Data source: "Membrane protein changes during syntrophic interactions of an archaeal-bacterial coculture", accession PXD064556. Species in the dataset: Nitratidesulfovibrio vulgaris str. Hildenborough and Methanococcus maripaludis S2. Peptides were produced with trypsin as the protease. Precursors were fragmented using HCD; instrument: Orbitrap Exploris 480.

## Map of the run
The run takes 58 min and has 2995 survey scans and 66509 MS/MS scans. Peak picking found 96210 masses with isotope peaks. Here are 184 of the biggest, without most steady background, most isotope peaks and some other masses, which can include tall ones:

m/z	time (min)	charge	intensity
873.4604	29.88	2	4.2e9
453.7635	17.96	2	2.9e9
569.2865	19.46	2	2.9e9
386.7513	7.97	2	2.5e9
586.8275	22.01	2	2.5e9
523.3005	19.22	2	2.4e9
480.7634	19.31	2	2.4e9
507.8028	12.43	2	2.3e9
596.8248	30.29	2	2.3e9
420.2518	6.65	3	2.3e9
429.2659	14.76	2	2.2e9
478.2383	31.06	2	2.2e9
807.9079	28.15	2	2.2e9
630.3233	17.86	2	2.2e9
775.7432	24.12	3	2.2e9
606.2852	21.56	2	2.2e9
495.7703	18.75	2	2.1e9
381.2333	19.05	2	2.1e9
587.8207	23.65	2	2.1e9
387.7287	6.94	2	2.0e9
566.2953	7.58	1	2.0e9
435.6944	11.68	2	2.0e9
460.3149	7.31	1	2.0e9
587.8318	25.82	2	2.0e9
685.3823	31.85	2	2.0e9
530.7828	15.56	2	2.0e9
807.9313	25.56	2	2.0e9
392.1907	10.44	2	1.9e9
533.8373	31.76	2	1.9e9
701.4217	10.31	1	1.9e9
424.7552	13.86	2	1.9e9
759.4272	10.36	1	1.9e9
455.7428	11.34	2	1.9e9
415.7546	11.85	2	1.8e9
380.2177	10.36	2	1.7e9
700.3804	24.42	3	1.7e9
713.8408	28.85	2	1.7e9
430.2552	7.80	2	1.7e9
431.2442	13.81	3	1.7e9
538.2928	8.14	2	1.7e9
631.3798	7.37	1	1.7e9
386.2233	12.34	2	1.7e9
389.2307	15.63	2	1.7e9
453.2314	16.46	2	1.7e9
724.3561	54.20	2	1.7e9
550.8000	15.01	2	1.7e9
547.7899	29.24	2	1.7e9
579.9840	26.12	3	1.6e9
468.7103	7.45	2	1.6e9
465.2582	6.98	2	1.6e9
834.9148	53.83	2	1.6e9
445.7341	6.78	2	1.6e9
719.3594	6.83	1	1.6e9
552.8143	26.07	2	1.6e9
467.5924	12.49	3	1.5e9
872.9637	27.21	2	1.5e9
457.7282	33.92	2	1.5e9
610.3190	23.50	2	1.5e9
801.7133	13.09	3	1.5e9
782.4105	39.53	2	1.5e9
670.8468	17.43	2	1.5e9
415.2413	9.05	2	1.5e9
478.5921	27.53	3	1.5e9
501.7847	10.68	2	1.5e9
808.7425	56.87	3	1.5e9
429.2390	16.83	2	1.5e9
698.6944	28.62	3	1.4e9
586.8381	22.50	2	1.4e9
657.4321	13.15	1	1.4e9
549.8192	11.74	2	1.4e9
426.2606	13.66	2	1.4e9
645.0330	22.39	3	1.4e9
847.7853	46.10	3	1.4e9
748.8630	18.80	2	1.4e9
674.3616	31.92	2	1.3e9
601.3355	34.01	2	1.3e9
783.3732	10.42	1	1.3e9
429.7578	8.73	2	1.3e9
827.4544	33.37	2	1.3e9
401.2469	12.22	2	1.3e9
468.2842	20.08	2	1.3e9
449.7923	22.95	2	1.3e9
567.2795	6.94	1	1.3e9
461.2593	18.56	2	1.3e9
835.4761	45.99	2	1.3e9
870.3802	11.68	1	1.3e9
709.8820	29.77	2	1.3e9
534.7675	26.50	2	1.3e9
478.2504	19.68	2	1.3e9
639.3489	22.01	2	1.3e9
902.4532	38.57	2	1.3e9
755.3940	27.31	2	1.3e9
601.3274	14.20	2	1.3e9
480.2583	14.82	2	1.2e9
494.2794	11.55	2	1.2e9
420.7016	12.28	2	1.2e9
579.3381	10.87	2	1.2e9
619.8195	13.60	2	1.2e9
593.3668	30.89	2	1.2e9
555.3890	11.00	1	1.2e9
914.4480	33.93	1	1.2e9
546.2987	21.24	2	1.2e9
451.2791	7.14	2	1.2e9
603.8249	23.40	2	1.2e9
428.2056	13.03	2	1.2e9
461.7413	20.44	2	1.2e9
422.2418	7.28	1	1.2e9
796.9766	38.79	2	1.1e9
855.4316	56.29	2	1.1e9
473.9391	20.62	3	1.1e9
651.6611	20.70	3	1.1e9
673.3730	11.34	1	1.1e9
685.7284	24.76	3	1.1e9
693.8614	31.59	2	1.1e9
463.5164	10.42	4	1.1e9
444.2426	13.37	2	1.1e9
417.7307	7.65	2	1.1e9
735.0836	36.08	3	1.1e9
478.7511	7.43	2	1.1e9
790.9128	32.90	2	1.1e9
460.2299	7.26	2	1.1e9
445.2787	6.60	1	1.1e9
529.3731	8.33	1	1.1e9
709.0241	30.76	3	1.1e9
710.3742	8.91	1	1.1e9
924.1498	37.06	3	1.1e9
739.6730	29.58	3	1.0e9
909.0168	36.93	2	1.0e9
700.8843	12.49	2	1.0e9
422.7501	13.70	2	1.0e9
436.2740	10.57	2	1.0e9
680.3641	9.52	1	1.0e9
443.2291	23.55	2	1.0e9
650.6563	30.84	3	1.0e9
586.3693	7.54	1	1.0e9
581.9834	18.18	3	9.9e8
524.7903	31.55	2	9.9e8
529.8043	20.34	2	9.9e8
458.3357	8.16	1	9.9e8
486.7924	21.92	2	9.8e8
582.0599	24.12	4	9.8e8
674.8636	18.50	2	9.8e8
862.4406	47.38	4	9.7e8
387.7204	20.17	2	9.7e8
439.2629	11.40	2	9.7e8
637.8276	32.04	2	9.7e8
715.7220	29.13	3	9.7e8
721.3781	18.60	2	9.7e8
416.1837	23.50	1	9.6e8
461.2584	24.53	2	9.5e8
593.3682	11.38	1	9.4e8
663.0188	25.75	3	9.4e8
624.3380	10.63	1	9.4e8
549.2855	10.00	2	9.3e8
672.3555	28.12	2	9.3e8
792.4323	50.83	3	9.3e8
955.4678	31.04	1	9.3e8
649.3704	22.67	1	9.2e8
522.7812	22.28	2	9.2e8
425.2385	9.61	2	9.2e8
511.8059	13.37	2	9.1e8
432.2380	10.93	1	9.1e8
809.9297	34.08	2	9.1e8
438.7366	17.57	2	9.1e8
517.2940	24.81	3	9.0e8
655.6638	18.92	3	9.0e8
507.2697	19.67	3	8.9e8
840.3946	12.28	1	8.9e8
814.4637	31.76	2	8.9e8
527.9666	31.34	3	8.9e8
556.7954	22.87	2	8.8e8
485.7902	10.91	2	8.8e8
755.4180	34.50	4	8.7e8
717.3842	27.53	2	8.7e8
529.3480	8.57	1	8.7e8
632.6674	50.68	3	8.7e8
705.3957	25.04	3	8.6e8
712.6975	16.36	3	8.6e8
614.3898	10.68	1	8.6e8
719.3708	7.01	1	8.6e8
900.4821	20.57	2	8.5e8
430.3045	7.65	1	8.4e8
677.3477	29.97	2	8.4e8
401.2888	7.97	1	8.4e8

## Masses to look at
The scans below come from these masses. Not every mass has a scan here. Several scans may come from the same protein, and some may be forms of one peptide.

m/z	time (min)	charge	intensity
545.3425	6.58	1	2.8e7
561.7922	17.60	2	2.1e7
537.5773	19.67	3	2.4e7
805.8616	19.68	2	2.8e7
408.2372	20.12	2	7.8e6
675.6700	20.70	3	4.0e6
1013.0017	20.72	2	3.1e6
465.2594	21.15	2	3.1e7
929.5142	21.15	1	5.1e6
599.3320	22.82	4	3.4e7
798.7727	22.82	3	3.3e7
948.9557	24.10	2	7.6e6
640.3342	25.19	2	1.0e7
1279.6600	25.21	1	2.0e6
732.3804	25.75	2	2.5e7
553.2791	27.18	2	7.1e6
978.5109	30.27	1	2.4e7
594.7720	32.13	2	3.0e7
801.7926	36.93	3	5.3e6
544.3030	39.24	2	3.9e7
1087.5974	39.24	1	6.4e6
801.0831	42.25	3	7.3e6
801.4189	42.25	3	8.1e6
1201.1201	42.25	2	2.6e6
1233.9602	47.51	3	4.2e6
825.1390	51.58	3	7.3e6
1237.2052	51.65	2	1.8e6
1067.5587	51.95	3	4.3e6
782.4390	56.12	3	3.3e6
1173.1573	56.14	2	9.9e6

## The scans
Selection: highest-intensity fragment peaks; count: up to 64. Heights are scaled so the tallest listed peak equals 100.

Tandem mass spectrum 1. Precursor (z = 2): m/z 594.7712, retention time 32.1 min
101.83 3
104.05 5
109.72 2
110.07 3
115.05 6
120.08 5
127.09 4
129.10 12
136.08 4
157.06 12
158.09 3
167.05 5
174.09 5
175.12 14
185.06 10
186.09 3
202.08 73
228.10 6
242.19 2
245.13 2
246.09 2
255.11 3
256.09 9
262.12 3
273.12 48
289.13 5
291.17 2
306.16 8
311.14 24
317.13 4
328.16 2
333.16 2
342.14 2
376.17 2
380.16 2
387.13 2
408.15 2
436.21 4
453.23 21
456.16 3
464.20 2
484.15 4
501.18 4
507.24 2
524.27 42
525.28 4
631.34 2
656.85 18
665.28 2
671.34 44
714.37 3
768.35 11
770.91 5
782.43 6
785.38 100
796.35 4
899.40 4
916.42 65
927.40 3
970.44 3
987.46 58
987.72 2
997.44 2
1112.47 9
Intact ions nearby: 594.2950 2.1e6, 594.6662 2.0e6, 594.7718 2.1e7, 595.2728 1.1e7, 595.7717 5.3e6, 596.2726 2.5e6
Peak annotations: 785.38 y(6)+; 202.08 b(2)+; 916.42 y(7)+; 987.46 y(8)+; 273.12 b(3)+; 671.34 y(5)+; 524.27 y(4)+; 453.23 y(3)+; 175.12 y(1)+; 768.35 y(6)-NH3+; 185.06 b(2)-NH3+; 256.09 b(3)-NH3+; 306.16 y(2)+; 104.05 Imm-M; 174.09 a(2)+; 120.08 Imm-F; 289.13 y(2)-NH3+; 436.21 y(3)-NH3+; 501.18 b(5)-NH3+; 899.40 y(7)-NH3+; 317.13 int(NAM); 255.11 b(3)-H2O+; 970.44 y(8)-NH3+; 186.09 int(NA); 262.12 int(NF); 158.09 y(1)-NH3+; 387.13 b(4)-NH3+; 665.28 b(6)+; 333.16 int(NFA); 507.24 y(4)-NH3+; 246.09 int(MN); 464.20 int(AMNF); 245.13 a(3)+
Proposed sequence: SNAMNFAFMR
Confidence: 99%
Source protein: Glutamate synthase (NADPH) small subunit (Dvul_1521, A0A0H3AAE2, Nitratidesulfovibrio vulgaris)

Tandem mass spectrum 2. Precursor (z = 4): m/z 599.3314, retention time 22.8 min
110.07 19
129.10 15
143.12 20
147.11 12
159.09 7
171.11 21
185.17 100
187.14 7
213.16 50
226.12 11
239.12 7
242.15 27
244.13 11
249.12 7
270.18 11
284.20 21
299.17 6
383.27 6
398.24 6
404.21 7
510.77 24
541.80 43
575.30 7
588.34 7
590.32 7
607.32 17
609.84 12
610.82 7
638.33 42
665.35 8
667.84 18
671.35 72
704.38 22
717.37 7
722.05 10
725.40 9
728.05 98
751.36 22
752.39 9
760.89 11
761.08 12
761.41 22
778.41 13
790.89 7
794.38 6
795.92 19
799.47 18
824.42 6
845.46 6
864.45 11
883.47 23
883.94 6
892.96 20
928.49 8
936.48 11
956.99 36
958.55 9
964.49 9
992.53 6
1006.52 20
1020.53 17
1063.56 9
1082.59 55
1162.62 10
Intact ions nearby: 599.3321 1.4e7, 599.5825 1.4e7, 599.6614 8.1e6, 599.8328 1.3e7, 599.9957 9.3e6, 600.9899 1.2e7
Peak annotations: 185.17 a(2)+; 728.05 y(23)+++; 671.35 y(21)+++; 213.16 b(2)+; 638.33 y(20)+++; 956.99 y(20)++; 242.15 int(ALG); 510.77 y(10)++; 883.47 y(9)+; 704.38 y(22)+++; 171.11 int(VA); 284.20 b(3)+; 892.96 y(18)++; 1006.52 y(21)++; 143.12 int(VA-CO); 110.07 Imm-H; 795.92 y(16)++; 1020.53 y(10)+; 129.10 y(1)-H2O+; 761.08 y(24)+++; 147.11 y(1)+; 609.84 y(12)++; 864.45 y(17)++; 270.18 int(VAV); 725.40 y(7)+; 928.49 y(19)++; 404.21 y(4)+; 588.34 y(6)+; 383.27 b(4)+
Proposed sequence: IVAVVGAGHSAVDVVHSAHALGAEK
Confidence: 99%
Source protein: Glutamate synthase (NADPH) small subunit (Dvul_1521, A0A0H3AAE2, Nitratidesulfovibrio vulgaris)

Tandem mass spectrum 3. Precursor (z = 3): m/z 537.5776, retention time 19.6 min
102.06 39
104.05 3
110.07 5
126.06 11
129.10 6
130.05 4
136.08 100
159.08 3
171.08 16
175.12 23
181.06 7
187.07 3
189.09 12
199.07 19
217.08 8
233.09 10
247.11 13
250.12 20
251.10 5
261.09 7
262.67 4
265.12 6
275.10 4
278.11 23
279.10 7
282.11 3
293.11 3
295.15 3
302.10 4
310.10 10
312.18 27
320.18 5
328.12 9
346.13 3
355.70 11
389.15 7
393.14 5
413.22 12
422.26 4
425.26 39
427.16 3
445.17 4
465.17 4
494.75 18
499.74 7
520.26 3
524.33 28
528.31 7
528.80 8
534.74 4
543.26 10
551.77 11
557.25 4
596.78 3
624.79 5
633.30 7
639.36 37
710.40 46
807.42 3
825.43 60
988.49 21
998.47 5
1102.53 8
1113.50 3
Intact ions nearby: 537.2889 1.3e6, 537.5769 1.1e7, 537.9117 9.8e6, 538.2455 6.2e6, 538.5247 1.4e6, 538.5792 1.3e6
Peak annotations: 136.08 Imm-Y; 825.43 y(7)+; 710.40 y(6)+; 102.06 a(1)+; 425.26 y(3)+; 639.36 y(5)+; 524.33 y(4)+; 312.18 y(2)+; 278.11 int(YN); 175.12 y(1)+; 988.49 y(8)+; 250.12 int(YN-CO); 199.07 b(2)-H2O+; 494.75 y(8)++; 413.22 y(7)++; 189.09 a(2)+; 355.70 y(6)++; 551.77 y(9)++; 543.26 y(9)-NH3++; 328.12 b(3)-H2O+; 1102.53 y(9)+; 217.08 b(2)+; 633.30 y(10)++; 265.12 int(EY-CO); 320.18 y(5)++; 110.07 Imm-H; 624.79 y(10)-NH3++; 393.14 int(NYD); 262.67 y(4)++; 275.10 int(EY-H2O); 302.10 int(DAD); 465.17 int(YDAD); 187.07 int(DA); 346.13 b(3)+; 293.11 int(EY); 159.08 int(DA-CO); 295.15 y(2)-NH3+; 807.42 y(7)-H2O+
Proposed sequence: ESEYNYDADVIHR
Confidence: 99%
Source protein: Glutamate synthase (NADPH) small subunit (Dvul_1521, A0A0H3AAE2, Nitratidesulfovibrio vulgaris)

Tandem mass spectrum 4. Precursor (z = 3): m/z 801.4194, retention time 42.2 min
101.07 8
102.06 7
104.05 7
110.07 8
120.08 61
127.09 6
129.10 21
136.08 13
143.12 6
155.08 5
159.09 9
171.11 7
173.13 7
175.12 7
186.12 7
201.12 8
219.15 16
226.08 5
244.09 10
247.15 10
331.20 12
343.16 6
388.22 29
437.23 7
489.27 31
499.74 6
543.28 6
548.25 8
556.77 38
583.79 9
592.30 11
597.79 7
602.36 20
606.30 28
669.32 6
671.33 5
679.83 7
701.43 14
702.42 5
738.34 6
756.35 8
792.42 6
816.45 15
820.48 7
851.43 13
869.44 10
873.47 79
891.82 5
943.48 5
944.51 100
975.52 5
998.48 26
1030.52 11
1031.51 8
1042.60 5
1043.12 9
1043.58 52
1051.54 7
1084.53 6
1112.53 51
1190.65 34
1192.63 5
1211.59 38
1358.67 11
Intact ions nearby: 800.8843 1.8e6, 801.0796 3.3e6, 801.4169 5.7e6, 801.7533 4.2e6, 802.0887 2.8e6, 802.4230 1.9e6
Peak annotations: 944.51 y(10)+; 873.47 y(9)+; 120.08 Imm-F; 1043.58 y(11)+; 1112.53 b(9)+; 556.77 b(9)++; 1211.59 b(10)+; 1190.65 y(12)+; 489.27 y(5)+; 388.22 y(4)+; 606.30 b(10)++; 998.48 b(8)+; 129.10 y(1)-H2O+; 602.36 y(6)+; 219.15 int(VF-CO); 816.45 y(8)+; 701.43 y(7)+; 851.43 b(7)-H2O+; 331.20 y(3)+; 1358.67 b(11)+; 247.15 int(VF); 869.44 b(7)+; 244.09 int(EN); 159.09 Imm-W; 756.35 b(6)+; 548.25 b(9)-NH3++; 110.07 Imm-H; 201.12 int(SI); 102.06 Imm-E; 597.79 b(10)-NH3++; 437.23 b(3)+; 171.11 int(VA); 1051.54 y(20)++; 104.05 Imm-M; 679.83 b(11)++; 173.13 int(SI-CO); 669.32 b(5)+; 343.16 int(ENV); 143.12 int(VA-CO); 127.09 int(GP-CO); 1084.53 a(9)+; 738.34 b(6)-H2O+; 226.08 int(EN-H2O); 671.33 b(11)-NH3++; 155.08 int(GP)
Proposed sequence: WLHMTSIENVFVAGDVLTGPSK isolated at M+1
Confidence: 99%
Source protein: Glutamate synthase (NADPH) small subunit (Dvul_1521, A0A0H3AAE2, Nitratidesulfovibrio vulgaris)

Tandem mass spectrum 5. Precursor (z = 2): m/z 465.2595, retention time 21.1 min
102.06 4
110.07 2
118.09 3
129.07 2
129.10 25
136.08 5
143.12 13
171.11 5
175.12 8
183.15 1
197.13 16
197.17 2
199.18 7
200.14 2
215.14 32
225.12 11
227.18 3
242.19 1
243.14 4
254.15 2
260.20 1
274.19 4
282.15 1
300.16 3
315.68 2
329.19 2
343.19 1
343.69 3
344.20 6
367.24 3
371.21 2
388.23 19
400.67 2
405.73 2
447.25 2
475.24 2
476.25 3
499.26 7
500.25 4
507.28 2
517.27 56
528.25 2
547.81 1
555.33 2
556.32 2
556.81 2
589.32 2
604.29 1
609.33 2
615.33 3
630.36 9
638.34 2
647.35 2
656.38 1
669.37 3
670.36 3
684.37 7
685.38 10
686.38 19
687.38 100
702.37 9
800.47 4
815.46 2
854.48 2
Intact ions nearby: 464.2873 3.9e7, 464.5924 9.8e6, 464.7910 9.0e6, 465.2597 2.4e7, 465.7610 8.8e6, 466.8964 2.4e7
Peak annotations: 687.38 y(6)+; 517.27 y(4)+; 215.14 a(2)+; 388.23 y(3)+; 143.12 int(LG-CO); 225.12 b(2)-H2O+; 630.36 y(5)+; 175.12 y(1)+; 499.26 y(4)-H2O+; 344.20 y(6)++; 171.11 int(LG); 243.14 b(2)+; 102.06 a(1)+; 800.47 y(7)+; 274.19 y(2)+; 669.37 y(6)-H2O+; 670.36 y(6)-NH3+; 300.16 b(3)+; 371.21 y(3)-NH3+; 315.68 y(5)++; 282.15 b(3)-H2O+
Proposed sequence: ELGLENVR
Confidence: 99%
Source protein: Glutamate synthase (NADPH) small subunit (Dvul_1521, A0A0H3AAE2, Nitratidesulfovibrio vulgaris)

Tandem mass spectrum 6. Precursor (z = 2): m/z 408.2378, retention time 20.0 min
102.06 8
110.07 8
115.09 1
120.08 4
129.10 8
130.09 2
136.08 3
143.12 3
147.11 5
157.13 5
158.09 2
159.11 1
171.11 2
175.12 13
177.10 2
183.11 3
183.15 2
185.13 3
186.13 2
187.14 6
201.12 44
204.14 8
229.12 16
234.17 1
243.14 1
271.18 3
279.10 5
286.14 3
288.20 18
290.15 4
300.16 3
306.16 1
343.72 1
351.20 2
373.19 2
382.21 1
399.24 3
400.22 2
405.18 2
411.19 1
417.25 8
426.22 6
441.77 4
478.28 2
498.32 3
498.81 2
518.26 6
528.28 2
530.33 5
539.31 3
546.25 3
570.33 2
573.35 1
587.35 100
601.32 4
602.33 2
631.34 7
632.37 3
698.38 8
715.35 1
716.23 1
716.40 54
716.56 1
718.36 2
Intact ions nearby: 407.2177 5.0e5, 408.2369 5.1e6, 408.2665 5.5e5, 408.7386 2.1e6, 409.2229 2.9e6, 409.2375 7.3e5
Peak annotations: 587.35 y(5)+; 716.40 y(6)+; 201.12 a(2)+; 288.20 y(2)+; 229.12 b(2)+; 175.12 y(1)+; 698.38 y(6)-H2O+; 102.06 Imm-E; 417.25 y(3)+; 530.33 y(4)+; 286.14 b(3)+; 399.24 y(3)-H2O+; 143.12 int(GL-CO); 271.18 y(2)-NH3+; 300.16 int(EGL); 158.09 y(1)-NH3+; 171.11 int(GL); 570.33 y(5)-NH3+; 400.22 y(3)-NH3+; 243.14 int(LE)
Proposed sequence: VEGLELR
Confidence: 99%
Source protein: Glutamate synthase (NADPH) small subunit (Dvul_1521, A0A0H3AAE2, Nitratidesulfovibrio vulgaris)

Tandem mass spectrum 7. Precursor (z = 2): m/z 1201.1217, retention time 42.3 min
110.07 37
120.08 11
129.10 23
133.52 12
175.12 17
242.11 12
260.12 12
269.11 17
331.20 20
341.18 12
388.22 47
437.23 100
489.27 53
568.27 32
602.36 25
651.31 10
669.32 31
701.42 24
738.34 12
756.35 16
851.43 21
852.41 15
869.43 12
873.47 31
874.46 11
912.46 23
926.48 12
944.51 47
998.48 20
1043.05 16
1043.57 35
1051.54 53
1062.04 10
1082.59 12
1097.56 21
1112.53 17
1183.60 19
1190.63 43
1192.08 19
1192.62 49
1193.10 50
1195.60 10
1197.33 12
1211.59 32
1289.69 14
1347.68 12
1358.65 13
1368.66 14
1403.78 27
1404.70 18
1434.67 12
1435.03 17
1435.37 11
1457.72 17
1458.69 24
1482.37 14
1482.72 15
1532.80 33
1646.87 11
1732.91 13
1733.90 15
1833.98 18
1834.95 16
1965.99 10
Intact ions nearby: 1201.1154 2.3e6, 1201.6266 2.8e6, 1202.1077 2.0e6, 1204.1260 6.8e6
Peak annotations: 437.23 b(3)+; 489.27 y(5)+; 1051.54 y(20)++; 1192.62 precursor-NH3++; 944.51 y(10)+; 388.22 y(4)+; 1190.63 y(12)+; 110.07 Imm-H; 1043.57 y(11)+; 1532.80 y(15)+; 568.27 b(4)+; 1211.59 b(10)+; 669.32 b(5)+; 873.47 y(9)+; 1403.78 y(14)+; 602.36 y(6)+; 701.42 y(7)+; 129.10 y(1)-H2O+; 851.43 b(7)-H2O+; 998.48 b(8)+; 331.20 y(3)+; 1183.60 a(10)+; 1833.98 y(18)+; 1112.53 b(9)+; 269.11 int(HM); 1457.72 b(12)+; 756.35 b(6)+; 1358.65 b(11)+; 1732.91 y(17)+; 738.34 b(6)-H2O+; 869.43 b(7)+; 926.48 y(10)-H2O+; 242.11 int(GPS); 120.08 Imm-F; 651.31 b(5)-H2O+
Proposed sequence: WLHMTSIENVFVAGDVLTGPSK
Confidence: 99%
Source protein: Glutamate synthase (NADPH) small subunit (Dvul_1521, A0A0H3AAE2, Nitratidesulfovibrio vulgaris)

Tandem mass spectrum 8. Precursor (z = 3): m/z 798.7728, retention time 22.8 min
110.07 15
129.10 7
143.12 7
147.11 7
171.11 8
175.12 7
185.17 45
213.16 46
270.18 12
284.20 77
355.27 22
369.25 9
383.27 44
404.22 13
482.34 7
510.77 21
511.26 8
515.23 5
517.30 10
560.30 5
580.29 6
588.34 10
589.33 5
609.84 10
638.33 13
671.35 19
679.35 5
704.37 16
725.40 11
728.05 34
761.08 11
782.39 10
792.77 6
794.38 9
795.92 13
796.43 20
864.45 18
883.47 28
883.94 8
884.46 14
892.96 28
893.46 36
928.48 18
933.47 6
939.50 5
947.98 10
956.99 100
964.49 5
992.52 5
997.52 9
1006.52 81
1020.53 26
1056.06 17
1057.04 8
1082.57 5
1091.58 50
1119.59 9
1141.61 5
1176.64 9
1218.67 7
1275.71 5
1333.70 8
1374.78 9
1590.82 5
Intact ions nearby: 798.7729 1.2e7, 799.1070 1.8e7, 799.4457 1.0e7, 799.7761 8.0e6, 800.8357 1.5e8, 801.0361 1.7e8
The same neutral mass as scan 2, at another charge and at about the same time. Recurring here: that scan's y(17)++, y(18)++, y(19)++, y(20)++, y(21)++, y(22)+++, y(23)+++ and y(24)+++.
Peak annotations: 956.99 y(20)++; 1006.52 y(21)++; 284.20 b(3)+; 1091.58 y(23)++; 213.16 b(2)+; 185.17 a(2)+; 383.27 b(4)+; 893.46 y(18)++ M+1; 728.05 y(23)+++; 892.96 y(18)++; 883.47 y(9)+; 1020.53 y(10)+; 355.27 a(4)+; 510.77 y(10)++; 796.43 y(16)++ M+1; 928.48 y(19)++; 864.45 y(17)++; 1056.06 y(22)++; 704.37 y(22)+++; 110.07 Imm-H; 795.92 y(16)++; 404.22 y(4)+; 270.18 int(VAV); 725.40 y(7)+; 761.08 y(24)+++; 588.34 y(6)+; 947.98 y(20)-H2O++; 609.84 y(12)++; 517.30 y(5)+; 1119.59 y(11)+; 997.52 y(21)-H2O++; 1176.64 b(13)+; 1374.78 b(15)+; 369.25 int(VAVV); 1333.70 y(13)+; 171.11 int(VA); 1218.67 y(12)+; 143.12 int(VA-CO); 147.11 y(1)+; 482.34 b(5)+; 129.10 y(1)-H2O+; 792.77 precursor-H2O+++; 1275.71 b(14)+; 560.30 y(11)++; 1082.57 y(23)-H2O++; 1590.82 y(16)+
Proposed sequence: IVAVVGAGHSAVDVVHSAHALGAEK
Confidence: 99%
Source protein: Glutamate synthase (NADPH) small subunit (Dvul_1521, A0A0H3AAE2, Nitratidesulfovibrio vulgaris)

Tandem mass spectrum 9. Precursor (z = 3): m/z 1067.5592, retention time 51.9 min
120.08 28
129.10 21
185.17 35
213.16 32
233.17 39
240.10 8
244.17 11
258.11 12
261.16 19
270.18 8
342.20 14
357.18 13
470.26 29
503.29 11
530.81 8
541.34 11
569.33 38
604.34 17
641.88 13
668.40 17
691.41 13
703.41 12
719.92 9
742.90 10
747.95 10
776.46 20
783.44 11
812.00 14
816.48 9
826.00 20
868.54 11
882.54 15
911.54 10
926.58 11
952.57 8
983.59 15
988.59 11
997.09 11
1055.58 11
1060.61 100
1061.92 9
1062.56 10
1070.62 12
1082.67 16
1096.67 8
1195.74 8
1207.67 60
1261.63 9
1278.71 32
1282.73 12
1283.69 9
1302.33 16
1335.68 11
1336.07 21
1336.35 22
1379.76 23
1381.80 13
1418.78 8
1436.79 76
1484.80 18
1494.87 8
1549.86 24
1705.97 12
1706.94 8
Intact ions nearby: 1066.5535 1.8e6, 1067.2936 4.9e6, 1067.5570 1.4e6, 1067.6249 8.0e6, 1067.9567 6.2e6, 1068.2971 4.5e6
Peak annotations: 120.08 Imm-F; 129.10 y(1)-H2O+; 776.46 y(13)++; 641.88 y(11)++; 1282.73 y(11)+; 244.17 y(2)+; 719.92 y(12)++; 1418.78 y(23)++
Proposed sequence: SNYNILNEYLYFDIRVNEKRLSPDPK
Confidence: 60%
Alternatives: something else (40%)
Source protein: Uncharacterized protein (HNP95_001023, A0A7J9PRP6, Methanococcus maripaludis), if the peptide is right
Probably co-isolated: LVEQVVDKGSKVVIGVLGTAFPFIVTGTTPK/3 at m/z 1067.29, with 213.16 b(2)+; 342.20 b(3)+; 470.26 b(4)+; 503.29 y(5)+; 569.33 b(5)+; 604.34 y(6)+; 668.40 b(6)+; 703.41 y(7)+; 911.54 b(8)+; 1055.58 b(10)+; 1060.61 y(10)+; 1436.79 y(14)+; 1705.97 y(17)+

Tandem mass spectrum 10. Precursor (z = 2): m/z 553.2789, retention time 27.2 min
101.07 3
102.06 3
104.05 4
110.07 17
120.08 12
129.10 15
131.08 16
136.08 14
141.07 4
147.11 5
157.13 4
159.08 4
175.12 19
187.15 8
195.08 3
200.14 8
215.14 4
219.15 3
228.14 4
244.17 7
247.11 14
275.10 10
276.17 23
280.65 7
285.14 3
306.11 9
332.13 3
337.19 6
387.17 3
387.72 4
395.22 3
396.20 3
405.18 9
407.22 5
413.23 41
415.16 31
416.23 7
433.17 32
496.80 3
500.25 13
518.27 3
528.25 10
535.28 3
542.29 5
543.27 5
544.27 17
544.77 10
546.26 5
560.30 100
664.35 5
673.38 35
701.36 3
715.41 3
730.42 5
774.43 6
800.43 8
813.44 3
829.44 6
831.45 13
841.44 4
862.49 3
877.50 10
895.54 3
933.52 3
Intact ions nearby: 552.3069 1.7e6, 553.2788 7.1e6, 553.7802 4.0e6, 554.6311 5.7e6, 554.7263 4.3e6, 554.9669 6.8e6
Peak annotations: 560.30 y(4)+; 413.23 y(3)+; 673.38 y(5)+; 433.17 b(4)+; 415.16 b(4)-H2O+; 276.17 y(2)+; 175.12 y(1)+; 110.07 Imm-H; 544.27 precursor-H2O++; 131.08 int(GT-CO); 136.08 Imm-Y; 247.11 a(2)+; 831.45 y(7)+; 120.08 Imm-F; 275.10 b(2)+; 544.77 precursor-NH3++; 528.25 b(5)-H2O+; 405.18 a(4)+; 187.15 int(TI-CO); 416.23 y(7)++; 280.65 y(4)++; 337.19 y(5)++; 774.43 y(6)+; 546.26 b(5)+; 407.22 y(7)-H2O++; 542.29 y(4)-H2O+; 543.27 y(4)-NH3+; 215.14 int(TI); 387.72 y(6)++; 159.08 int(GT); 141.07 int(GT-H2O); 285.14 int(FH); 518.27 a(5)+; 101.07 Imm-Q; 813.44 y(7)-H2O+; 396.20 y(3)-NH3+; 395.22 y(3)-H2O+; 332.13 b(3)+
Proposed sequence: (-17.03)-QYGTIFHTR
Confidence: 99%
Source protein: Glutamate synthase (NADPH) small subunit (Dvul_1521, A0A0H3AAE2, Nitratidesulfovibrio vulgaris)

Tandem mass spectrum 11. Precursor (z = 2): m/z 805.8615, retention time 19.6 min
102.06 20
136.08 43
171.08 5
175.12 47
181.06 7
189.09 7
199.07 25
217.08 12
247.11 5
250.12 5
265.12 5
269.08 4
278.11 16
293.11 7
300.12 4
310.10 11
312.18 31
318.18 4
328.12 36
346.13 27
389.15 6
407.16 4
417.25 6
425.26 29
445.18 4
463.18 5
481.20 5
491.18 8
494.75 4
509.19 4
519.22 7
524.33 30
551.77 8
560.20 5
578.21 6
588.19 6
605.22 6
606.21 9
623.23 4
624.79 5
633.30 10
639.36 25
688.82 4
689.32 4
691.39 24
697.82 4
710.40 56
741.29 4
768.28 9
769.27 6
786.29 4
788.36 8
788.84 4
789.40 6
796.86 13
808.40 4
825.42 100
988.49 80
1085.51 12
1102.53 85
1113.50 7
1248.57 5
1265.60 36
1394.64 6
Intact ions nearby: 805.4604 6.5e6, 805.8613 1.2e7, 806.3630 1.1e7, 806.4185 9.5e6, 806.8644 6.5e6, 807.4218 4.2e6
The same neutral mass as scan 3, at another charge and at about the same time. Recurring here: scan 3's y(5)+, y(6)+, y(7)+, y(8)+, y(8)++, y(9)+, y(9)++ and y(10)++.
Peak annotations: 825.42 y(7)+; 1102.53 y(9)+; 988.49 y(8)+; 710.40 y(6)+; 175.12 y(1)+; 136.08 Imm-Y; 1265.60 y(10)+; 328.12 b(3)-H2O+; 312.18 y(2)+; 524.33 y(4)+; 425.26 y(3)+; 346.13 b(3)+; 639.36 y(5)+; 199.07 b(2)-H2O+; 102.06 a(1)+; 278.11 int(YN); 796.86 precursor-H2O++; 1085.51 y(9)-NH3+; 217.08 b(2)+; 633.30 y(10)++; 606.21 b(5)-NH3+; 768.28 b(6)-H2O+; 551.77 y(9)++; 491.18 b(4)-H2O+; 293.11 int(EY); 189.09 a(2)+; 389.15 int(EYN-H2O); 605.22 b(5)-H2O+; 1394.64 y(11)+; 769.27 b(6)-NH3+; 1248.57 y(10)-NH3+; 481.20 a(4)+; 265.12 int(EY-CO); 250.12 int(YN-CO); 624.79 y(10)-NH3++; 407.16 int(EYN); 623.23 b(5)+; 494.75 y(8)++; 509.19 b(4)+; 689.32 y(11)-NH3++; 786.29 b(6)+; 688.82 y(11)-H2O++; 697.82 y(11)++; 808.40 y(7)-NH3+
Proposed sequence: ESEYNYDADVIHR
Confidence: 99%
Source protein: Glutamate synthase (NADPH) small subunit (Dvul_1521, A0A0H3AAE2, Nitratidesulfovibrio vulgaris)

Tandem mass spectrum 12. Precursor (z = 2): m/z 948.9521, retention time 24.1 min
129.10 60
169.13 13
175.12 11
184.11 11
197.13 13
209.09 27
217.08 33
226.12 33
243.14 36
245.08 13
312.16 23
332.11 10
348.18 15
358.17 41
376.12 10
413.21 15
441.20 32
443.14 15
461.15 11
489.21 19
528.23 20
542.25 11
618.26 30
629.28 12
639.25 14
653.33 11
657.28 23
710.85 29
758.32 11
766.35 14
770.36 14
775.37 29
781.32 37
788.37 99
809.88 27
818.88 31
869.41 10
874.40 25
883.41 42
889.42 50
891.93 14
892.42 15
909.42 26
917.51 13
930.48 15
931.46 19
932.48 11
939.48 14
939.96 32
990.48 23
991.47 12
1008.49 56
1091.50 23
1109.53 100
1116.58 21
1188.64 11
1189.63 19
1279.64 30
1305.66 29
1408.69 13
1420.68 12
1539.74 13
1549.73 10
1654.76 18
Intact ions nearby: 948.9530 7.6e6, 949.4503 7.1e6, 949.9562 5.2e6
Peak annotations: 1109.53 b(9)+; 788.37 y(7)+; 1008.49 b(8)+; 889.42 y(8)+; 883.41 b(15)++; 358.17 b(3)+; 781.32 b(6)+; 226.12 b(2)-NH3+; 217.08 int(ES); 939.96 precursor-H2O++; 441.20 int(PVDE); 818.88 b(14)++; 1279.64 y(11)+; 618.26 b(5)+; 775.37 b(13)++; 1305.66 b(11)+; 710.85 b(12)++; 809.88 b(14)-H2O++; 909.42 b(7)+; 874.40 b(15)-H2O++; 312.16 int(PVD); 990.48 b(8)-H2O+; 657.28 int(PVDESE); 1116.58 y(10)+; 528.23 int(PVDES); 489.21 b(4)+; 1654.76 y(14)+; 348.18 y(3)+; 766.35 b(13)-H2O++; 891.93 y(15)++; 1539.74 y(13)+; 169.13 int(PV-CO); 245.08 int(DE); 1408.69 y(12)+; 197.13 int(PV); 991.47 b(8)-NH3+; 1420.68 b(12)+; 653.33 b(11)++; 461.15 int(DESE); 1549.73 b(13)+; 376.12 int(DME); 332.11 int(DES)
Proposed sequence: NKDMEYKVTPVDESEL
Confidence: 99%
Source protein: Uncharacterized protein (MMP0884, Q6LYV3, Methanococcus maripaludis)

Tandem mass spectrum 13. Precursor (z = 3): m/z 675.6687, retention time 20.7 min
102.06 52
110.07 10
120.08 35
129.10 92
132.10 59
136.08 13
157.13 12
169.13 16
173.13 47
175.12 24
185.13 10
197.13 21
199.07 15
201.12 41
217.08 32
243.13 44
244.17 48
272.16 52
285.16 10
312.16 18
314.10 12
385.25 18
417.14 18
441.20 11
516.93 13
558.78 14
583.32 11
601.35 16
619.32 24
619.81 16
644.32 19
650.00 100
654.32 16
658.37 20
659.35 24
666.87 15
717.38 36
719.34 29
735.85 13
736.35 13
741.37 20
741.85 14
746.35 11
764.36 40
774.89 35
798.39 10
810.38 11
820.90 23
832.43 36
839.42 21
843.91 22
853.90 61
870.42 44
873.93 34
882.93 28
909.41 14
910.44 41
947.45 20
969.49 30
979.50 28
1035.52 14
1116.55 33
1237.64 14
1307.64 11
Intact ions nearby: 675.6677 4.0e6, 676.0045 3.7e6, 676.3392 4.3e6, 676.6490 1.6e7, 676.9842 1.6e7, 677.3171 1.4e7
Against scan 12, the neutral mass is about 128.09 Da heavier. Shifted by that mass, divided by the ion's charge: that scan's b(5)+ to 746.35 (b(6)+ here), b(6)+ to 909.41 (b(7)+ here), b(11)++ to 717.38 (b(12)++ here), b(12)++ to 774.89 (b(13)++ here), b(13)++ to 839.42 (b(14)++ here).
Peak annotations: 132.10 y(1)+; 102.06 Imm-E; 243.13 y(2)-H2O+; 717.38 b(12)++; 774.89 b(13)++; 873.93 b(15)-H2O++; 882.93 b(15)++; 619.32 b(10)++; 839.42 b(14)++; 947.45 b(16)++; 312.16 int(PVD); 909.41 b(7)+; 136.08 Imm-Y; 746.35 b(6)+; 441.20 int(PVDE)
Proposed sequence: KNKDMEYKVTPVDESEL
Confidence: 99%
Source protein: Uncharacterized protein (MMP0884, Q6LYV3, Methanococcus maripaludis)

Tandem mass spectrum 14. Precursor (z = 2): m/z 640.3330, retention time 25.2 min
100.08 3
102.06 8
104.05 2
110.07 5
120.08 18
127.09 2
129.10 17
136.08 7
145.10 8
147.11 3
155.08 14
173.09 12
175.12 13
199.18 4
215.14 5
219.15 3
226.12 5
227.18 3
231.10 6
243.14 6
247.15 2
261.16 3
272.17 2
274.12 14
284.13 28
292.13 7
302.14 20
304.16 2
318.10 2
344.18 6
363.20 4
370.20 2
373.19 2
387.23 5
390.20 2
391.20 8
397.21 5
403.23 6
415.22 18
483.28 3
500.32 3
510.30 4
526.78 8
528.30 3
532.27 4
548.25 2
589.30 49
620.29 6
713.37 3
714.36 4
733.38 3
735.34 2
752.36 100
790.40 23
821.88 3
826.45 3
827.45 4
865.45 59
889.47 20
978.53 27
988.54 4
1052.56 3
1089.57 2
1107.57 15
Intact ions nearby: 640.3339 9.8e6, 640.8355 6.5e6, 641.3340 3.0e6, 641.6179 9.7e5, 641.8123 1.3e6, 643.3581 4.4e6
Peak annotations: 752.36 y(6)+; 865.45 y(7)+; 589.30 y(5)+; 284.13 b(3)-H2O+; 978.53 y(8)+; 302.14 b(3)+; 415.22 b(4)+; 1107.57 y(9)+; 155.08 b(2)-H2O+; 175.12 y(1)+; 173.09 b(2)+; 145.10 a(2)+; 102.06 Imm-E; 136.08 Imm-Y; 344.18 int(TEL); 243.14 int(EL); 231.10 int(TE); 403.23 y(3)+; 397.21 b(4)-H2O+; 387.23 a(4)+; 215.14 int(EL-CO); 199.18 int(LL-CO); 532.27 y(4)+; 510.30 b(5)-H2O+; 528.30 b(5)+; 227.18 int(LL); 735.34 y(6)-NH3+; 1089.57 y(9)-H2O+; 304.16 y(2)+
Proposed sequence: ATELLYGEVER
Confidence: 99%
Source protein: Uncharacterized RNA methyltransferase DVU_0924 (DVU_0924, Q72DK5, Nitratidesulfovibrio vulgaris)

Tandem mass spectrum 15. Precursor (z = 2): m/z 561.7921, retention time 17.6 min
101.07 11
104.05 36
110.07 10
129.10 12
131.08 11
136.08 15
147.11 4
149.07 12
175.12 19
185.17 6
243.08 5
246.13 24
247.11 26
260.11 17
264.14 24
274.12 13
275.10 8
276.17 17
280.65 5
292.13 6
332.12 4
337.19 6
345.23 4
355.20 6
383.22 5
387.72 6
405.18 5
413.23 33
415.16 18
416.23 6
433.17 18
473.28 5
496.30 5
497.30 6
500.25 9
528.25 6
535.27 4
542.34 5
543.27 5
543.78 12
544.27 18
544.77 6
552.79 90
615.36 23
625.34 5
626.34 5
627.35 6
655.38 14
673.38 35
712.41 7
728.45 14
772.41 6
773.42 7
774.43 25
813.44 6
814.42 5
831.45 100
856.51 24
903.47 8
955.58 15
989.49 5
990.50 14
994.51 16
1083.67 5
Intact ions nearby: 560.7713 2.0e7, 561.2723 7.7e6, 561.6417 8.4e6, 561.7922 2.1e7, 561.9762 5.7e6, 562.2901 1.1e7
Against scan 10, the neutral mass is about 17.03 Da heavier. The peaks in common include that scan's y(3)+, y(4)++, y(5)+, y(5)++, y(6)+, y(6)++, y(7)+ and y(7)++. Moved by the same mass: scan 10's b(2)+ to 292.13.
Peak annotations: 831.45 y(7)+; 552.79 precursor-H2O++; 673.38 y(5)+; 413.23 y(3)+; 774.43 y(6)+; 264.14 a(2)+; 175.12 y(1)+; 433.17 b(4)-NH3+; 276.17 y(2)+; 994.51 y(8)+; 136.08 Imm-Y; 274.12 b(2)-H2O+; 101.07 a(1)+; 110.07 Imm-H; 275.10 b(2)-NH3+; 337.19 y(5)++; 416.23 y(7)++; 387.72 y(6)++; 813.44 y(7)-H2O+; 292.13 b(2)+; 814.42 y(7)-NH3+; 280.65 y(4)++; 543.27 y(4)-NH3+; 332.12 b(3)-NH3+
Proposed sequence: QYGTIFHTR
Confidence: 99%
Source protein: Glutamate synthase (NADPH) small subunit (Dvul_1521, A0A0H3AAE2, Nitratidesulfovibrio vulgaris)
Probably co-isolated: MSEFEIHAR/2 at m/z 560.27, with 383.22 y(3)+; 496.30 y(4)+; 625.34 y(5)+; 772.41 y(6)+

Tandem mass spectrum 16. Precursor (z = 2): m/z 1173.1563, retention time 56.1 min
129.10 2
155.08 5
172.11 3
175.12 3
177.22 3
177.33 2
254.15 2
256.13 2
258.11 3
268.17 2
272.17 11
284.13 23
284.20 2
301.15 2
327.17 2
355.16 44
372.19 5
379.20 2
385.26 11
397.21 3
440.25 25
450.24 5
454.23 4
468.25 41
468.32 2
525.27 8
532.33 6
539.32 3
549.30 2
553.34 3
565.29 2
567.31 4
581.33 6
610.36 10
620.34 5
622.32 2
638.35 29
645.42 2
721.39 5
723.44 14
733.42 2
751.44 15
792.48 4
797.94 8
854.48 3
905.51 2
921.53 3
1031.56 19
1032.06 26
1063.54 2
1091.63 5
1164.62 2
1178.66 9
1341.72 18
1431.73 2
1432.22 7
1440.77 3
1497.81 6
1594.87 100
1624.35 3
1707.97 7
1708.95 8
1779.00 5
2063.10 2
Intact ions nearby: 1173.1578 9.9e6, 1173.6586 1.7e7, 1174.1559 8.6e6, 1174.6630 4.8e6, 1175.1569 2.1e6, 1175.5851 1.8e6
Peak annotations: 1594.87 y(14)+; 355.16 int(PGEA); 468.25 int(PGEAL); 638.35 b(7)+; 1032.06 y(19)++ M+1; 284.13 int(PGE); 1031.56 y(19)++; 1341.72 y(11)+; 751.44 b(8)+; 723.44 a(8)+; 385.26 y(3)+; 610.36 a(7)+; 1178.66 y(10)+; 797.94 y(14)++; 1707.97 y(15)+; 532.33 y(4)+; 1497.81 y(13)+; 620.34 b(7)-H2O+; 1091.63 y(9)+; 1779.00 y(16)+; 155.08 int(PG); 792.48 y(6)+; 567.31 b(6)+; 175.12 y(1)+; 539.32 a(6)+; 397.21 int(IPGE); 921.53 y(7)+; 854.48 y(15)++; 258.11 int(GEA); 645.42 y(5)+; 268.17 int(GIP); 284.20 b(3)+; 905.51 b(10)+; 254.15 int(PGV); 549.30 b(6)-H2O+; 733.42 b(8)-H2O+
Proposed sequence: LGIPGEALPGVYSGLEFLFPIR
Confidence: 98%
Source protein: Glutamate synthase (NADPH) small subunit (Dvul_1521, A0A0H3AAE2, Nitratidesulfovibrio vulgaris)

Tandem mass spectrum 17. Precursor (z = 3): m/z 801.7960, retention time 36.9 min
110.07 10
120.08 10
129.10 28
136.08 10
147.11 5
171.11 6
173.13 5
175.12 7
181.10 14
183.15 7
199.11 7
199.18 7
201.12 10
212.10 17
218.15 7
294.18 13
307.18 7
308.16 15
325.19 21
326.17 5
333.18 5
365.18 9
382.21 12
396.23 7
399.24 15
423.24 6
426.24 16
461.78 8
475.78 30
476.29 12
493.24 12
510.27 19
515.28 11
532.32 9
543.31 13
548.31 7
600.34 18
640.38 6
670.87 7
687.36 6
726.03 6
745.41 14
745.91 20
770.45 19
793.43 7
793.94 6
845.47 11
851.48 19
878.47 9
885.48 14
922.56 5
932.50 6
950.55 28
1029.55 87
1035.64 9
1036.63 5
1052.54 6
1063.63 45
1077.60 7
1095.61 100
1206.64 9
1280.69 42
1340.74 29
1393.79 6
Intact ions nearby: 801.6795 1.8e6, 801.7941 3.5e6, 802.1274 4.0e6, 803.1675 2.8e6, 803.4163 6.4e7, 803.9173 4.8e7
Peak annotations: 1029.55 y(9)+; 1063.63 b(10)+; 475.78 b(9)++; 1340.74 y(12)+; 950.55 b(9)+; 851.48 b(8)+; 426.24 b(8)++; 399.24 int(RIE); 382.21 int(APNV); 515.28 y(9)++; 845.47 y(7)+; 120.08 Imm-F; 532.32 b(10)++; 670.87 y(12)++; 175.12 y(1)+; 171.11 b(2)+; 932.50 y(8)+; 423.24 y(7)++; 640.38 b(6)+; 922.56 a(9)+
Proposed sequence: IGRIEAPNVLPTLPSPLQQGFR
Confidence: 90%
Source protein: Uncharacterized RNA methyltransferase DVU_0924 (DVU_0924, Q72DK5, Nitratidesulfovibrio vulgaris)

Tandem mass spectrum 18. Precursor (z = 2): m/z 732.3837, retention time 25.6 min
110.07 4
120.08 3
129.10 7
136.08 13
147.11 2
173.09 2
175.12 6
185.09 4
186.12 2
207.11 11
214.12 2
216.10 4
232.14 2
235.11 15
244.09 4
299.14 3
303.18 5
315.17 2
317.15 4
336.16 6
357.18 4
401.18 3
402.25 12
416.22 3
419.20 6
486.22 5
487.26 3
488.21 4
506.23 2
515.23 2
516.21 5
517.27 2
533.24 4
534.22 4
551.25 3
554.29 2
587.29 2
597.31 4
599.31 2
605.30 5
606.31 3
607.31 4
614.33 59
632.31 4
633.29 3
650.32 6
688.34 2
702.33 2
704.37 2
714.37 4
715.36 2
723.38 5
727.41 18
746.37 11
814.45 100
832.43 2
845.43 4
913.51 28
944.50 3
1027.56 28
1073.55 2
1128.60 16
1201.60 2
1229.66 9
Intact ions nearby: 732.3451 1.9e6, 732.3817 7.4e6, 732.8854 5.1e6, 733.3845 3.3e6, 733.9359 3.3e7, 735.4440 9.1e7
Peak annotations: 814.45 y(8)+; 614.33 y(6)+; 1027.56 y(10)+; 913.51 y(9)+; 727.41 y(7)+; 1128.60 y(11)+; 235.11 b(2)+; 136.08 Imm-Y; 402.25 y(4)+; 207.11 a(2)+; 1229.66 y(12)+; 336.16 b(3)+; 419.20 b(4)-H2O+; 650.32 b(6)+; 175.12 y(1)+; 723.38 precursor-H2O++; 303.18 y(3)+; 597.31 y(6)-NH3+; 534.22 b(5)-NH3+; 317.15 int(TTN); 533.24 b(5)-H2O+; 632.31 b(6)-H2O+; 216.10 int(TN); 551.25 b(5)+; 416.22 int(TTNV); 633.29 b(6)-NH3+; 299.14 int(TTN-H2O); 315.17 int(TNV); 832.43 b(8)-H2O+; 232.14 y(2)+; 186.12 int(NV-CO); 173.09 int(AT); 214.12 int(NV); 517.27 y(5)+
Proposed sequence: YATTNVSLPDVAGR
Confidence: 99%
Source protein: Glutamate synthase (NADPH) small subunit (Dvul_1521, A0A0H3AAE2, Nitratidesulfovibrio vulgaris)
Probably co-isolated: MMGAEVVPAMSGQR/2 at m/z 732.35, with 746.37 y(7)+; 845.43 y(8)+; 944.50 y(9)+; 1073.55 y(10)+; 1201.60 y(12)+

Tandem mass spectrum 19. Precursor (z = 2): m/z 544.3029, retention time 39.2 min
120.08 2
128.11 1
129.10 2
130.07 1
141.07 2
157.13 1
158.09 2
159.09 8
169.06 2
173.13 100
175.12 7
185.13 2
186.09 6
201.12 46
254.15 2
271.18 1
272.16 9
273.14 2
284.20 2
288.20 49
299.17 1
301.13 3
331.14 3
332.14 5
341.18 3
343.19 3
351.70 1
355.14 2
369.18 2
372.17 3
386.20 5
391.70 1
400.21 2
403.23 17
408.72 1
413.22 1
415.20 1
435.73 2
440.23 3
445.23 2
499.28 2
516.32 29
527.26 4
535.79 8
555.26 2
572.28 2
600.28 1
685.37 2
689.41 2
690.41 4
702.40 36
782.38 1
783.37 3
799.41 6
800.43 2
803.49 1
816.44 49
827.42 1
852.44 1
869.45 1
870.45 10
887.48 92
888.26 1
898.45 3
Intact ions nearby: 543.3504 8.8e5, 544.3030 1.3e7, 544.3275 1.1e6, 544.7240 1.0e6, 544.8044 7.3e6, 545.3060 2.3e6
Peak annotations: 173.13 a(2)+; 887.48 y(7)+; 816.44 y(6)+; 288.20 y(2)+; 201.12 b(2)+; 702.40 y(5)+; 516.32 y(4)+; 403.23 y(3)+; 870.45 y(7)-NH3+; 272.16 b(3)+; 159.09 Imm-W; 535.79 precursor-NH3++; 175.12 y(1)+; 186.09 int(AN); 799.41 y(6)-NH3+; 386.20 b(4)+; 372.17 int(ANW); 783.37 b(7)-NH3+; 301.13 int(NW); 343.19 y(5)-NH3++; 572.28 b(5)+; 555.26 b(5)-NH3+; 158.09 y(1)-NH3+; 400.21 y(6)-NH3++; 273.14 int(NW-CO); 254.15 b(3)-H2O+; 435.73 y(7)-NH3++; 685.37 b(6)+; 185.13 int(LA); 499.28 y(4)-NH3+; 157.13 int(LA-CO); 351.70 y(5)++; 299.17 int(LAN); 782.38 b(7)-H2O+; 415.20 int(WLD); 271.18 y(2)-NH3+; 408.72 y(6)++
Proposed sequence: SLANWLDLR
Confidence: 99%
Source protein: Glutamate synthase (NADPH) small subunit (Dvul_1521, A0A0H3AAE2, Nitratidesulfovibrio vulgaris)

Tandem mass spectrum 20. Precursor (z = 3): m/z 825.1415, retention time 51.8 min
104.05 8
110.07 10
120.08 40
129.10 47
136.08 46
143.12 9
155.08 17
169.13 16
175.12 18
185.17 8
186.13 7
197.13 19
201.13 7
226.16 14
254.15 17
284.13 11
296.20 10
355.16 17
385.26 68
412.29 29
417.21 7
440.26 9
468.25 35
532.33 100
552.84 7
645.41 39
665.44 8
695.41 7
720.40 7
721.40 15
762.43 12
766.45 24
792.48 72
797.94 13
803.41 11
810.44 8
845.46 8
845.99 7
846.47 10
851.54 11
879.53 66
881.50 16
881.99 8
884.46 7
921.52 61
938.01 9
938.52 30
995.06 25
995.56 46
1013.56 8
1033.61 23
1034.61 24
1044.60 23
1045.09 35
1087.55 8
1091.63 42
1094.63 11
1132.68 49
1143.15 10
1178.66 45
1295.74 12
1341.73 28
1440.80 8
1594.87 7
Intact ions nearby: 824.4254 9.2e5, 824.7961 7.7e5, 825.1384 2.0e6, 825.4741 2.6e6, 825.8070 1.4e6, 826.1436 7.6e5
Compared with scan 16, this peptide measures about 128.10 Da heavier. The peaks in common include scan 16's y(5)+, y(6)+, y(7)+, y(9)+, y(10)+, y(11)+, y(14)+ and y(14)++. Shifted by that mass: scan 16's b(3)+ to 412.29 (b(4)+ here), b(6)+ to 695.41 (b(7)+ here), b(7)+ to 766.45 (b(8)+ here), b(8)+ to 879.53 (b(9)+ here), b(10)+ to 1033.61 (b(11)+ here).
Peak annotations: 532.33 y(4)+; 792.48 y(6)+; 385.26 y(3)+; 879.53 b(9)+; 921.52 y(7)+; 1132.68 b(12)+; 136.08 Imm-Y; 1178.66 y(10)+; 1091.63 y(9)+; 120.08 Imm-F; 645.41 y(5)+; 468.25 int(PGEAL); 1045.09 b(20)++; 412.29 b(4)+; 1341.73 y(11)+; 1034.61 y(8)+; 766.45 b(8)+; 1033.61 b(11)+; 175.12 y(1)+; 355.16 int(PGEA); 254.15 int(PGV); 155.08 int(PG); 797.94 y(14)++; 1295.74 b(13)+; 284.13 int(PGE); 851.54 a(9)+; 1440.80 y(12)+; 695.41 b(7)+; 417.21 int(PGVY); 720.40 b(15)++; 1594.87 y(14)+
Proposed sequence: KLGIPGEALPGVYSGLEFLFPIR
Confidence: 99%
Source protein: Glutamate synthase (NADPH) small subunit (Dvul_1521, A0A0H3AAE2, Nitratidesulfovibrio vulgaris)

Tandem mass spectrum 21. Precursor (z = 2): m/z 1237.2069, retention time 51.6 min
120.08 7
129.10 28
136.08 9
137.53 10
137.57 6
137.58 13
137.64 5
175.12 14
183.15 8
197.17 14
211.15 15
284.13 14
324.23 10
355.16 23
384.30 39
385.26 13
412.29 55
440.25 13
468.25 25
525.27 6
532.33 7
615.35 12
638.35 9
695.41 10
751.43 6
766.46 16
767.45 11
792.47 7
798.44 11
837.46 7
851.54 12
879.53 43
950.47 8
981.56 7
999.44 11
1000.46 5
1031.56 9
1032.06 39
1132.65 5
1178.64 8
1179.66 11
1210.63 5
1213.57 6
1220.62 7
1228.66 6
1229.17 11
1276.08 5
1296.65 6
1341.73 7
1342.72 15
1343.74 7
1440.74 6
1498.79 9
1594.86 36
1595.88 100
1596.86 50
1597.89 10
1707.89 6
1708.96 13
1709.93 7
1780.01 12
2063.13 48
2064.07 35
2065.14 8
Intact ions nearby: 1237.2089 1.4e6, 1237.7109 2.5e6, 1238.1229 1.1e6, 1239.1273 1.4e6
The same neutral mass as scan 20, in a different charge state and at about the same time. The peaks in common include scan 20's b(9)+, y(1)+, y(3)+, y(4)+, y(6)+, y(10)+, y(11)+ and y(14)+.
Peak annotations: 412.29 b(4)+; 879.53 b(9)+; 384.30 a(4)+; 1594.86 y(14)+; 468.25 int(PGEAL); 355.16 int(PGEA); 766.46 b(8)+; 284.13 int(PGE); 175.12 y(1)+; 385.26 y(3)+; 851.54 a(9)+; 695.41 b(7)+; 1031.56 y(19)++; 136.08 Imm-Y; 1178.64 y(10)+; 120.08 Imm-F; 532.33 y(4)+; 1341.73 y(11)+; 792.47 y(6)+
Proposed sequence: KLGIPGEALPGVYSGLEFLFPIR
Confidence: 90%
Source protein: Glutamate synthase (NADPH) small subunit (Dvul_1521, A0A0H3AAE2, Nitratidesulfovibrio vulgaris)

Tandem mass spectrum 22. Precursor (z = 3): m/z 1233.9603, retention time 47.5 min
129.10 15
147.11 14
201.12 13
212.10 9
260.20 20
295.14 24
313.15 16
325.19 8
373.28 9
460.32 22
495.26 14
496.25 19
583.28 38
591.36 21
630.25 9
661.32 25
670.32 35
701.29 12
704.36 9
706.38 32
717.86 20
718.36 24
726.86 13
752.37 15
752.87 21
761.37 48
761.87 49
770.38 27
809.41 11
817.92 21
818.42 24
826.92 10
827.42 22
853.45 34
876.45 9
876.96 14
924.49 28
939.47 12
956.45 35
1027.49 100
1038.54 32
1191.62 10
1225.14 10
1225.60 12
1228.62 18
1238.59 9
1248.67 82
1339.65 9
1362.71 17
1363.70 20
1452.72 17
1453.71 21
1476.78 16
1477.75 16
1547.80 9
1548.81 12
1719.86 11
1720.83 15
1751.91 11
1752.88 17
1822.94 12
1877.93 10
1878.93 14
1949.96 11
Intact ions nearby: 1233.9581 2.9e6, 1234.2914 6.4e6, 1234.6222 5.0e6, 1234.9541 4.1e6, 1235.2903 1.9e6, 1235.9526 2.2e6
Peak annotations: 1027.49 b(10)+; 1248.67 y(11)+; 761.87 b(15)-NH3++; 761.37 b(15)-H2O++; 583.28 b(6)+; 670.32 b(13)++; 956.45 b(9)+; 853.45 y(7)+; 1038.54 y(9)+; 706.38 y(6)+; 924.49 y(8)+; 770.38 b(15)++; 661.32 b(13)-H2O++; 818.42 b(16)-H2O++ M+1; 295.14 int(PNT-H2O); 718.36 b(14)-H2O++ M+1; 460.32 y(4)+; 817.92 b(16)-H2O++; 591.36 y(5)+; 717.86 b(14)-H2O++; 1363.70 y(27)-H2O++; 260.20 y(2)+; 496.25 b(5)+; 1452.72 b(14)+; 1362.71 y(12)+; 313.15 int(PNT); 129.10 y(1)-H2O+; 1720.83 b(34)++; 876.96 b(17)++ M+1; 1878.93 y(18)+ M+1; 147.11 y(1)+; 201.12 int(IS); 726.86 b(14)++; 1822.94 b(18)+; 1548.81 y(14)+ M+1; 1719.86 y(16)+; 1751.91 b(17)+; 826.92 b(16)++; 1877.93 y(18)+; 1238.59 b(12)+; 1547.80 y(14)+; 212.10 int(PN); 373.28 y(3)+; 876.45 b(17)++; 325.19 int(NPL)
Proposed sequence: SSAIHSPFEAPNTISLVAGTGDANNPLNAFDMSLLK
Confidence: 99%
Source protein: Pyruvoyl-dependent arginine decarboxylase (pdaD, Q6LWX2, Methanococcus maripaludis)

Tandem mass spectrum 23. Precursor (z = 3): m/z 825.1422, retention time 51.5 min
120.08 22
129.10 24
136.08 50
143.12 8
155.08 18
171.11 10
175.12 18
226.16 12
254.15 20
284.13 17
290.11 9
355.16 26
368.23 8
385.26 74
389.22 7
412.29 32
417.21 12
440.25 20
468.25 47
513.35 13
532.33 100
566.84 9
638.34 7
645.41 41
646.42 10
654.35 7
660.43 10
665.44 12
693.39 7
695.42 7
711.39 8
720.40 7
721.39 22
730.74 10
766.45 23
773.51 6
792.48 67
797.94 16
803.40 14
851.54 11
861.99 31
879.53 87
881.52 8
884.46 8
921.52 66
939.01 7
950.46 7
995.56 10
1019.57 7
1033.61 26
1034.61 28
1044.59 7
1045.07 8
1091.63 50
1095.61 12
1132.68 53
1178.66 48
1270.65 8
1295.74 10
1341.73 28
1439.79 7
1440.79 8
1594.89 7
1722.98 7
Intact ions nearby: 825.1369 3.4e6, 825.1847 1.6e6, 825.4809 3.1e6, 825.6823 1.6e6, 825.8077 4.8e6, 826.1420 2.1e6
Same precursor as scan 20 and at about the same time. Shared peaks include that scan's y(6)+, y(7)+, y(8)+, y(9)+, y(10)+, y(11)+, y(12)+ and y(14)++.
Peak annotations: 532.33 y(4)+; 879.53 b(9)+; 385.26 y(3)+; 792.48 y(6)+; 921.52 y(7)+; 1132.68 b(12)+; 136.08 Imm-Y; 1091.63 y(9)+; 1178.66 y(10)+; 468.25 int(PGEAL); 645.41 y(5)+; 412.29 b(4)+; 1034.61 y(8)+; 1341.73 y(11)+; 355.16 int(PGEA); 1033.61 b(11)+; 766.45 b(8)+; 120.08 Imm-F; 254.15 int(PGV); 155.08 int(PG); 175.12 y(1)+; 284.13 int(PGE); 797.94 y(14)++; 417.21 int(PGVY); 851.54 a(9)+; 1295.74 b(13)+; 171.11 int(LG); 566.84 b(12)++; 368.23 y(3)-NH3+; 711.39 b(15)-H2O++; 1045.07 b(20)++; 143.12 int(LG-CO); 1440.79 y(12)+; 720.40 b(15)++; 1439.79 b(15)+
Proposed sequence: KLGIPGEALPGVYSGLEFLFPIR
Confidence: 99%
Source protein: Glutamate synthase (NADPH) small subunit (Dvul_1521, A0A0H3AAE2, Nitratidesulfovibrio vulgaris)

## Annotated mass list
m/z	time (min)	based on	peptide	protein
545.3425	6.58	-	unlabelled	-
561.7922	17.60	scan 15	QYGTIFHTR	Glutamate synthase (NADPH) small subunit (A0A0H3AAE2)
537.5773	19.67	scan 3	ESEYNYDADVIHR	Glutamate synthase (NADPH) small subunit (A0A0H3AAE2)
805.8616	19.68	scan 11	ESEYNYDADVIHR	Glutamate synthase (NADPH) small subunit (A0A0H3AAE2)
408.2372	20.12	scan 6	VEGLELR	Glutamate synthase (NADPH) small subunit (A0A0H3AAE2)
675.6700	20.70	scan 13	KNKDMEYKVTPVDESEL	Uncharacterized protein (Q6LYV3)
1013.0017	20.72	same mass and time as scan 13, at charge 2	KNKDMEYKVTPVDESEL	Uncharacterized protein (Q6LYV3)
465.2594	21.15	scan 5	ELGLENVR	Glutamate synthase (NADPH) small subunit (A0A0H3AAE2)
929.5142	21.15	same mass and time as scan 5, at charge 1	ELGLENVR	Glutamate synthase (NADPH) small subunit (A0A0H3AAE2)
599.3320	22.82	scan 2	IVAVVGAGHSAVDVVHSAHALGAEK	Glutamate synthase (NADPH) small subunit (A0A0H3AAE2)
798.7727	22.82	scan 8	IVAVVGAGHSAVDVVHSAHALGAEK	Glutamate synthase (NADPH) small subunit (A0A0H3AAE2)
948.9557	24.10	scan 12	NKDMEYKVTPVDESEL	Uncharacterized protein (Q6LYV3)
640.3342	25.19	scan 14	ATELLYGEVER	DVU_0924
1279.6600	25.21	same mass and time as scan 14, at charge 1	ATELLYGEVER	DVU_0924
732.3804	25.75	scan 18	YATTNVSLPDVAGR	Glutamate synthase (NADPH) small subunit (A0A0H3AAE2)
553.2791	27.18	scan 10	(-17.03)-QYGTIFHTR	Glutamate synthase (NADPH) small subunit (A0A0H3AAE2)
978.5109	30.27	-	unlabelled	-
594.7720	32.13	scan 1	SNAMNFAFMR	Glutamate synthase (NADPH) small subunit (A0A0H3AAE2)
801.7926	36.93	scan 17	IGRIEAPNVLPTLPSPLQQGFR	DVU_0924
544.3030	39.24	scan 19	SLANWLDLR	Glutamate synthase (NADPH) small subunit (A0A0H3AAE2)
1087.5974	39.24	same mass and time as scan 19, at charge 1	SLANWLDLR	Glutamate synthase (NADPH) small subunit (A0A0H3AAE2)
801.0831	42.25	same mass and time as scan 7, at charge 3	WLHMTSIENVFVAGDVLTGPSK	Glutamate synthase (NADPH) small subunit (A0A0H3AAE2)
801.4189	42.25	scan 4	WLHMTSIENVFVAGDVLTGPSK isolated at M+1	Glutamate synthase (NADPH) small subunit (A0A0H3AAE2)
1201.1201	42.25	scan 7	WLHMTSIENVFVAGDVLTGPSK	Glutamate synthase (NADPH) small subunit (A0A0H3AAE2)
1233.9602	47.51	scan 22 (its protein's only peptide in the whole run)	SSAIHSPFEAPNTISLVAGTGDANNPLNAFDMSLLK	pdaD (rests on one peptide)
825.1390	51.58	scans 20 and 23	KLGIPGEALPGVYSGLEFLFPIR	Glutamate synthase (NADPH) small subunit (A0A0H3AAE2)
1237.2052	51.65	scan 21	KLGIPGEALPGVYSGLEFLFPIR	Glutamate synthase (NADPH) small subunit (A0A0H3AAE2)
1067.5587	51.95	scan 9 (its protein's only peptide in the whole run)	SNYNILNEYLYFDIRVNEKRLSPDPK (uncertain)	Uncharacterized protein (A0A7J9PRP6), if the peptide is right (rests on one peptide)
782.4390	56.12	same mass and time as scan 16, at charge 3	LGIPGEALPGVYSGLEFLFPIR	Glutamate synthase (NADPH) small subunit (A0A0H3AAE2)
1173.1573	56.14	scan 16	LGIPGEALPGVYSGLEFLFPIR	Glutamate synthase (NADPH) small subunit (A0A0H3AAE2)

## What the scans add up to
- Scans 1, 2, 3, 4, 5, 6, 7, 8, 10, 11, 15, 16, 18, 19, 20, 21 and 23: 11 peptides of Glutamate synthase (NADPH) small subunit (Dvul_1521, A0A0H3AAE2, Nitratidesulfovibrio vulgaris). These scans cover residues 2-11, 82-90, 135-157, 161-199, 243-249, 279-286, 292-313, 327-335 and 340-352 of its 352 residues.
- Scans 12 and 13: 2 peptides of Uncharacterized protein (MMP0884, Q6LYV3, Methanococcus maripaludis). These scans cover residues 149-165 of its 165 residues.
- Scans 14 and 17: 2 peptides of Uncharacterized RNA methyltransferase DVU_0924 (DVU_0924, Q72DK5, Nitratidesulfovibrio vulgaris). These scans cover residues 108-129 and 293-303 of its 468 residues.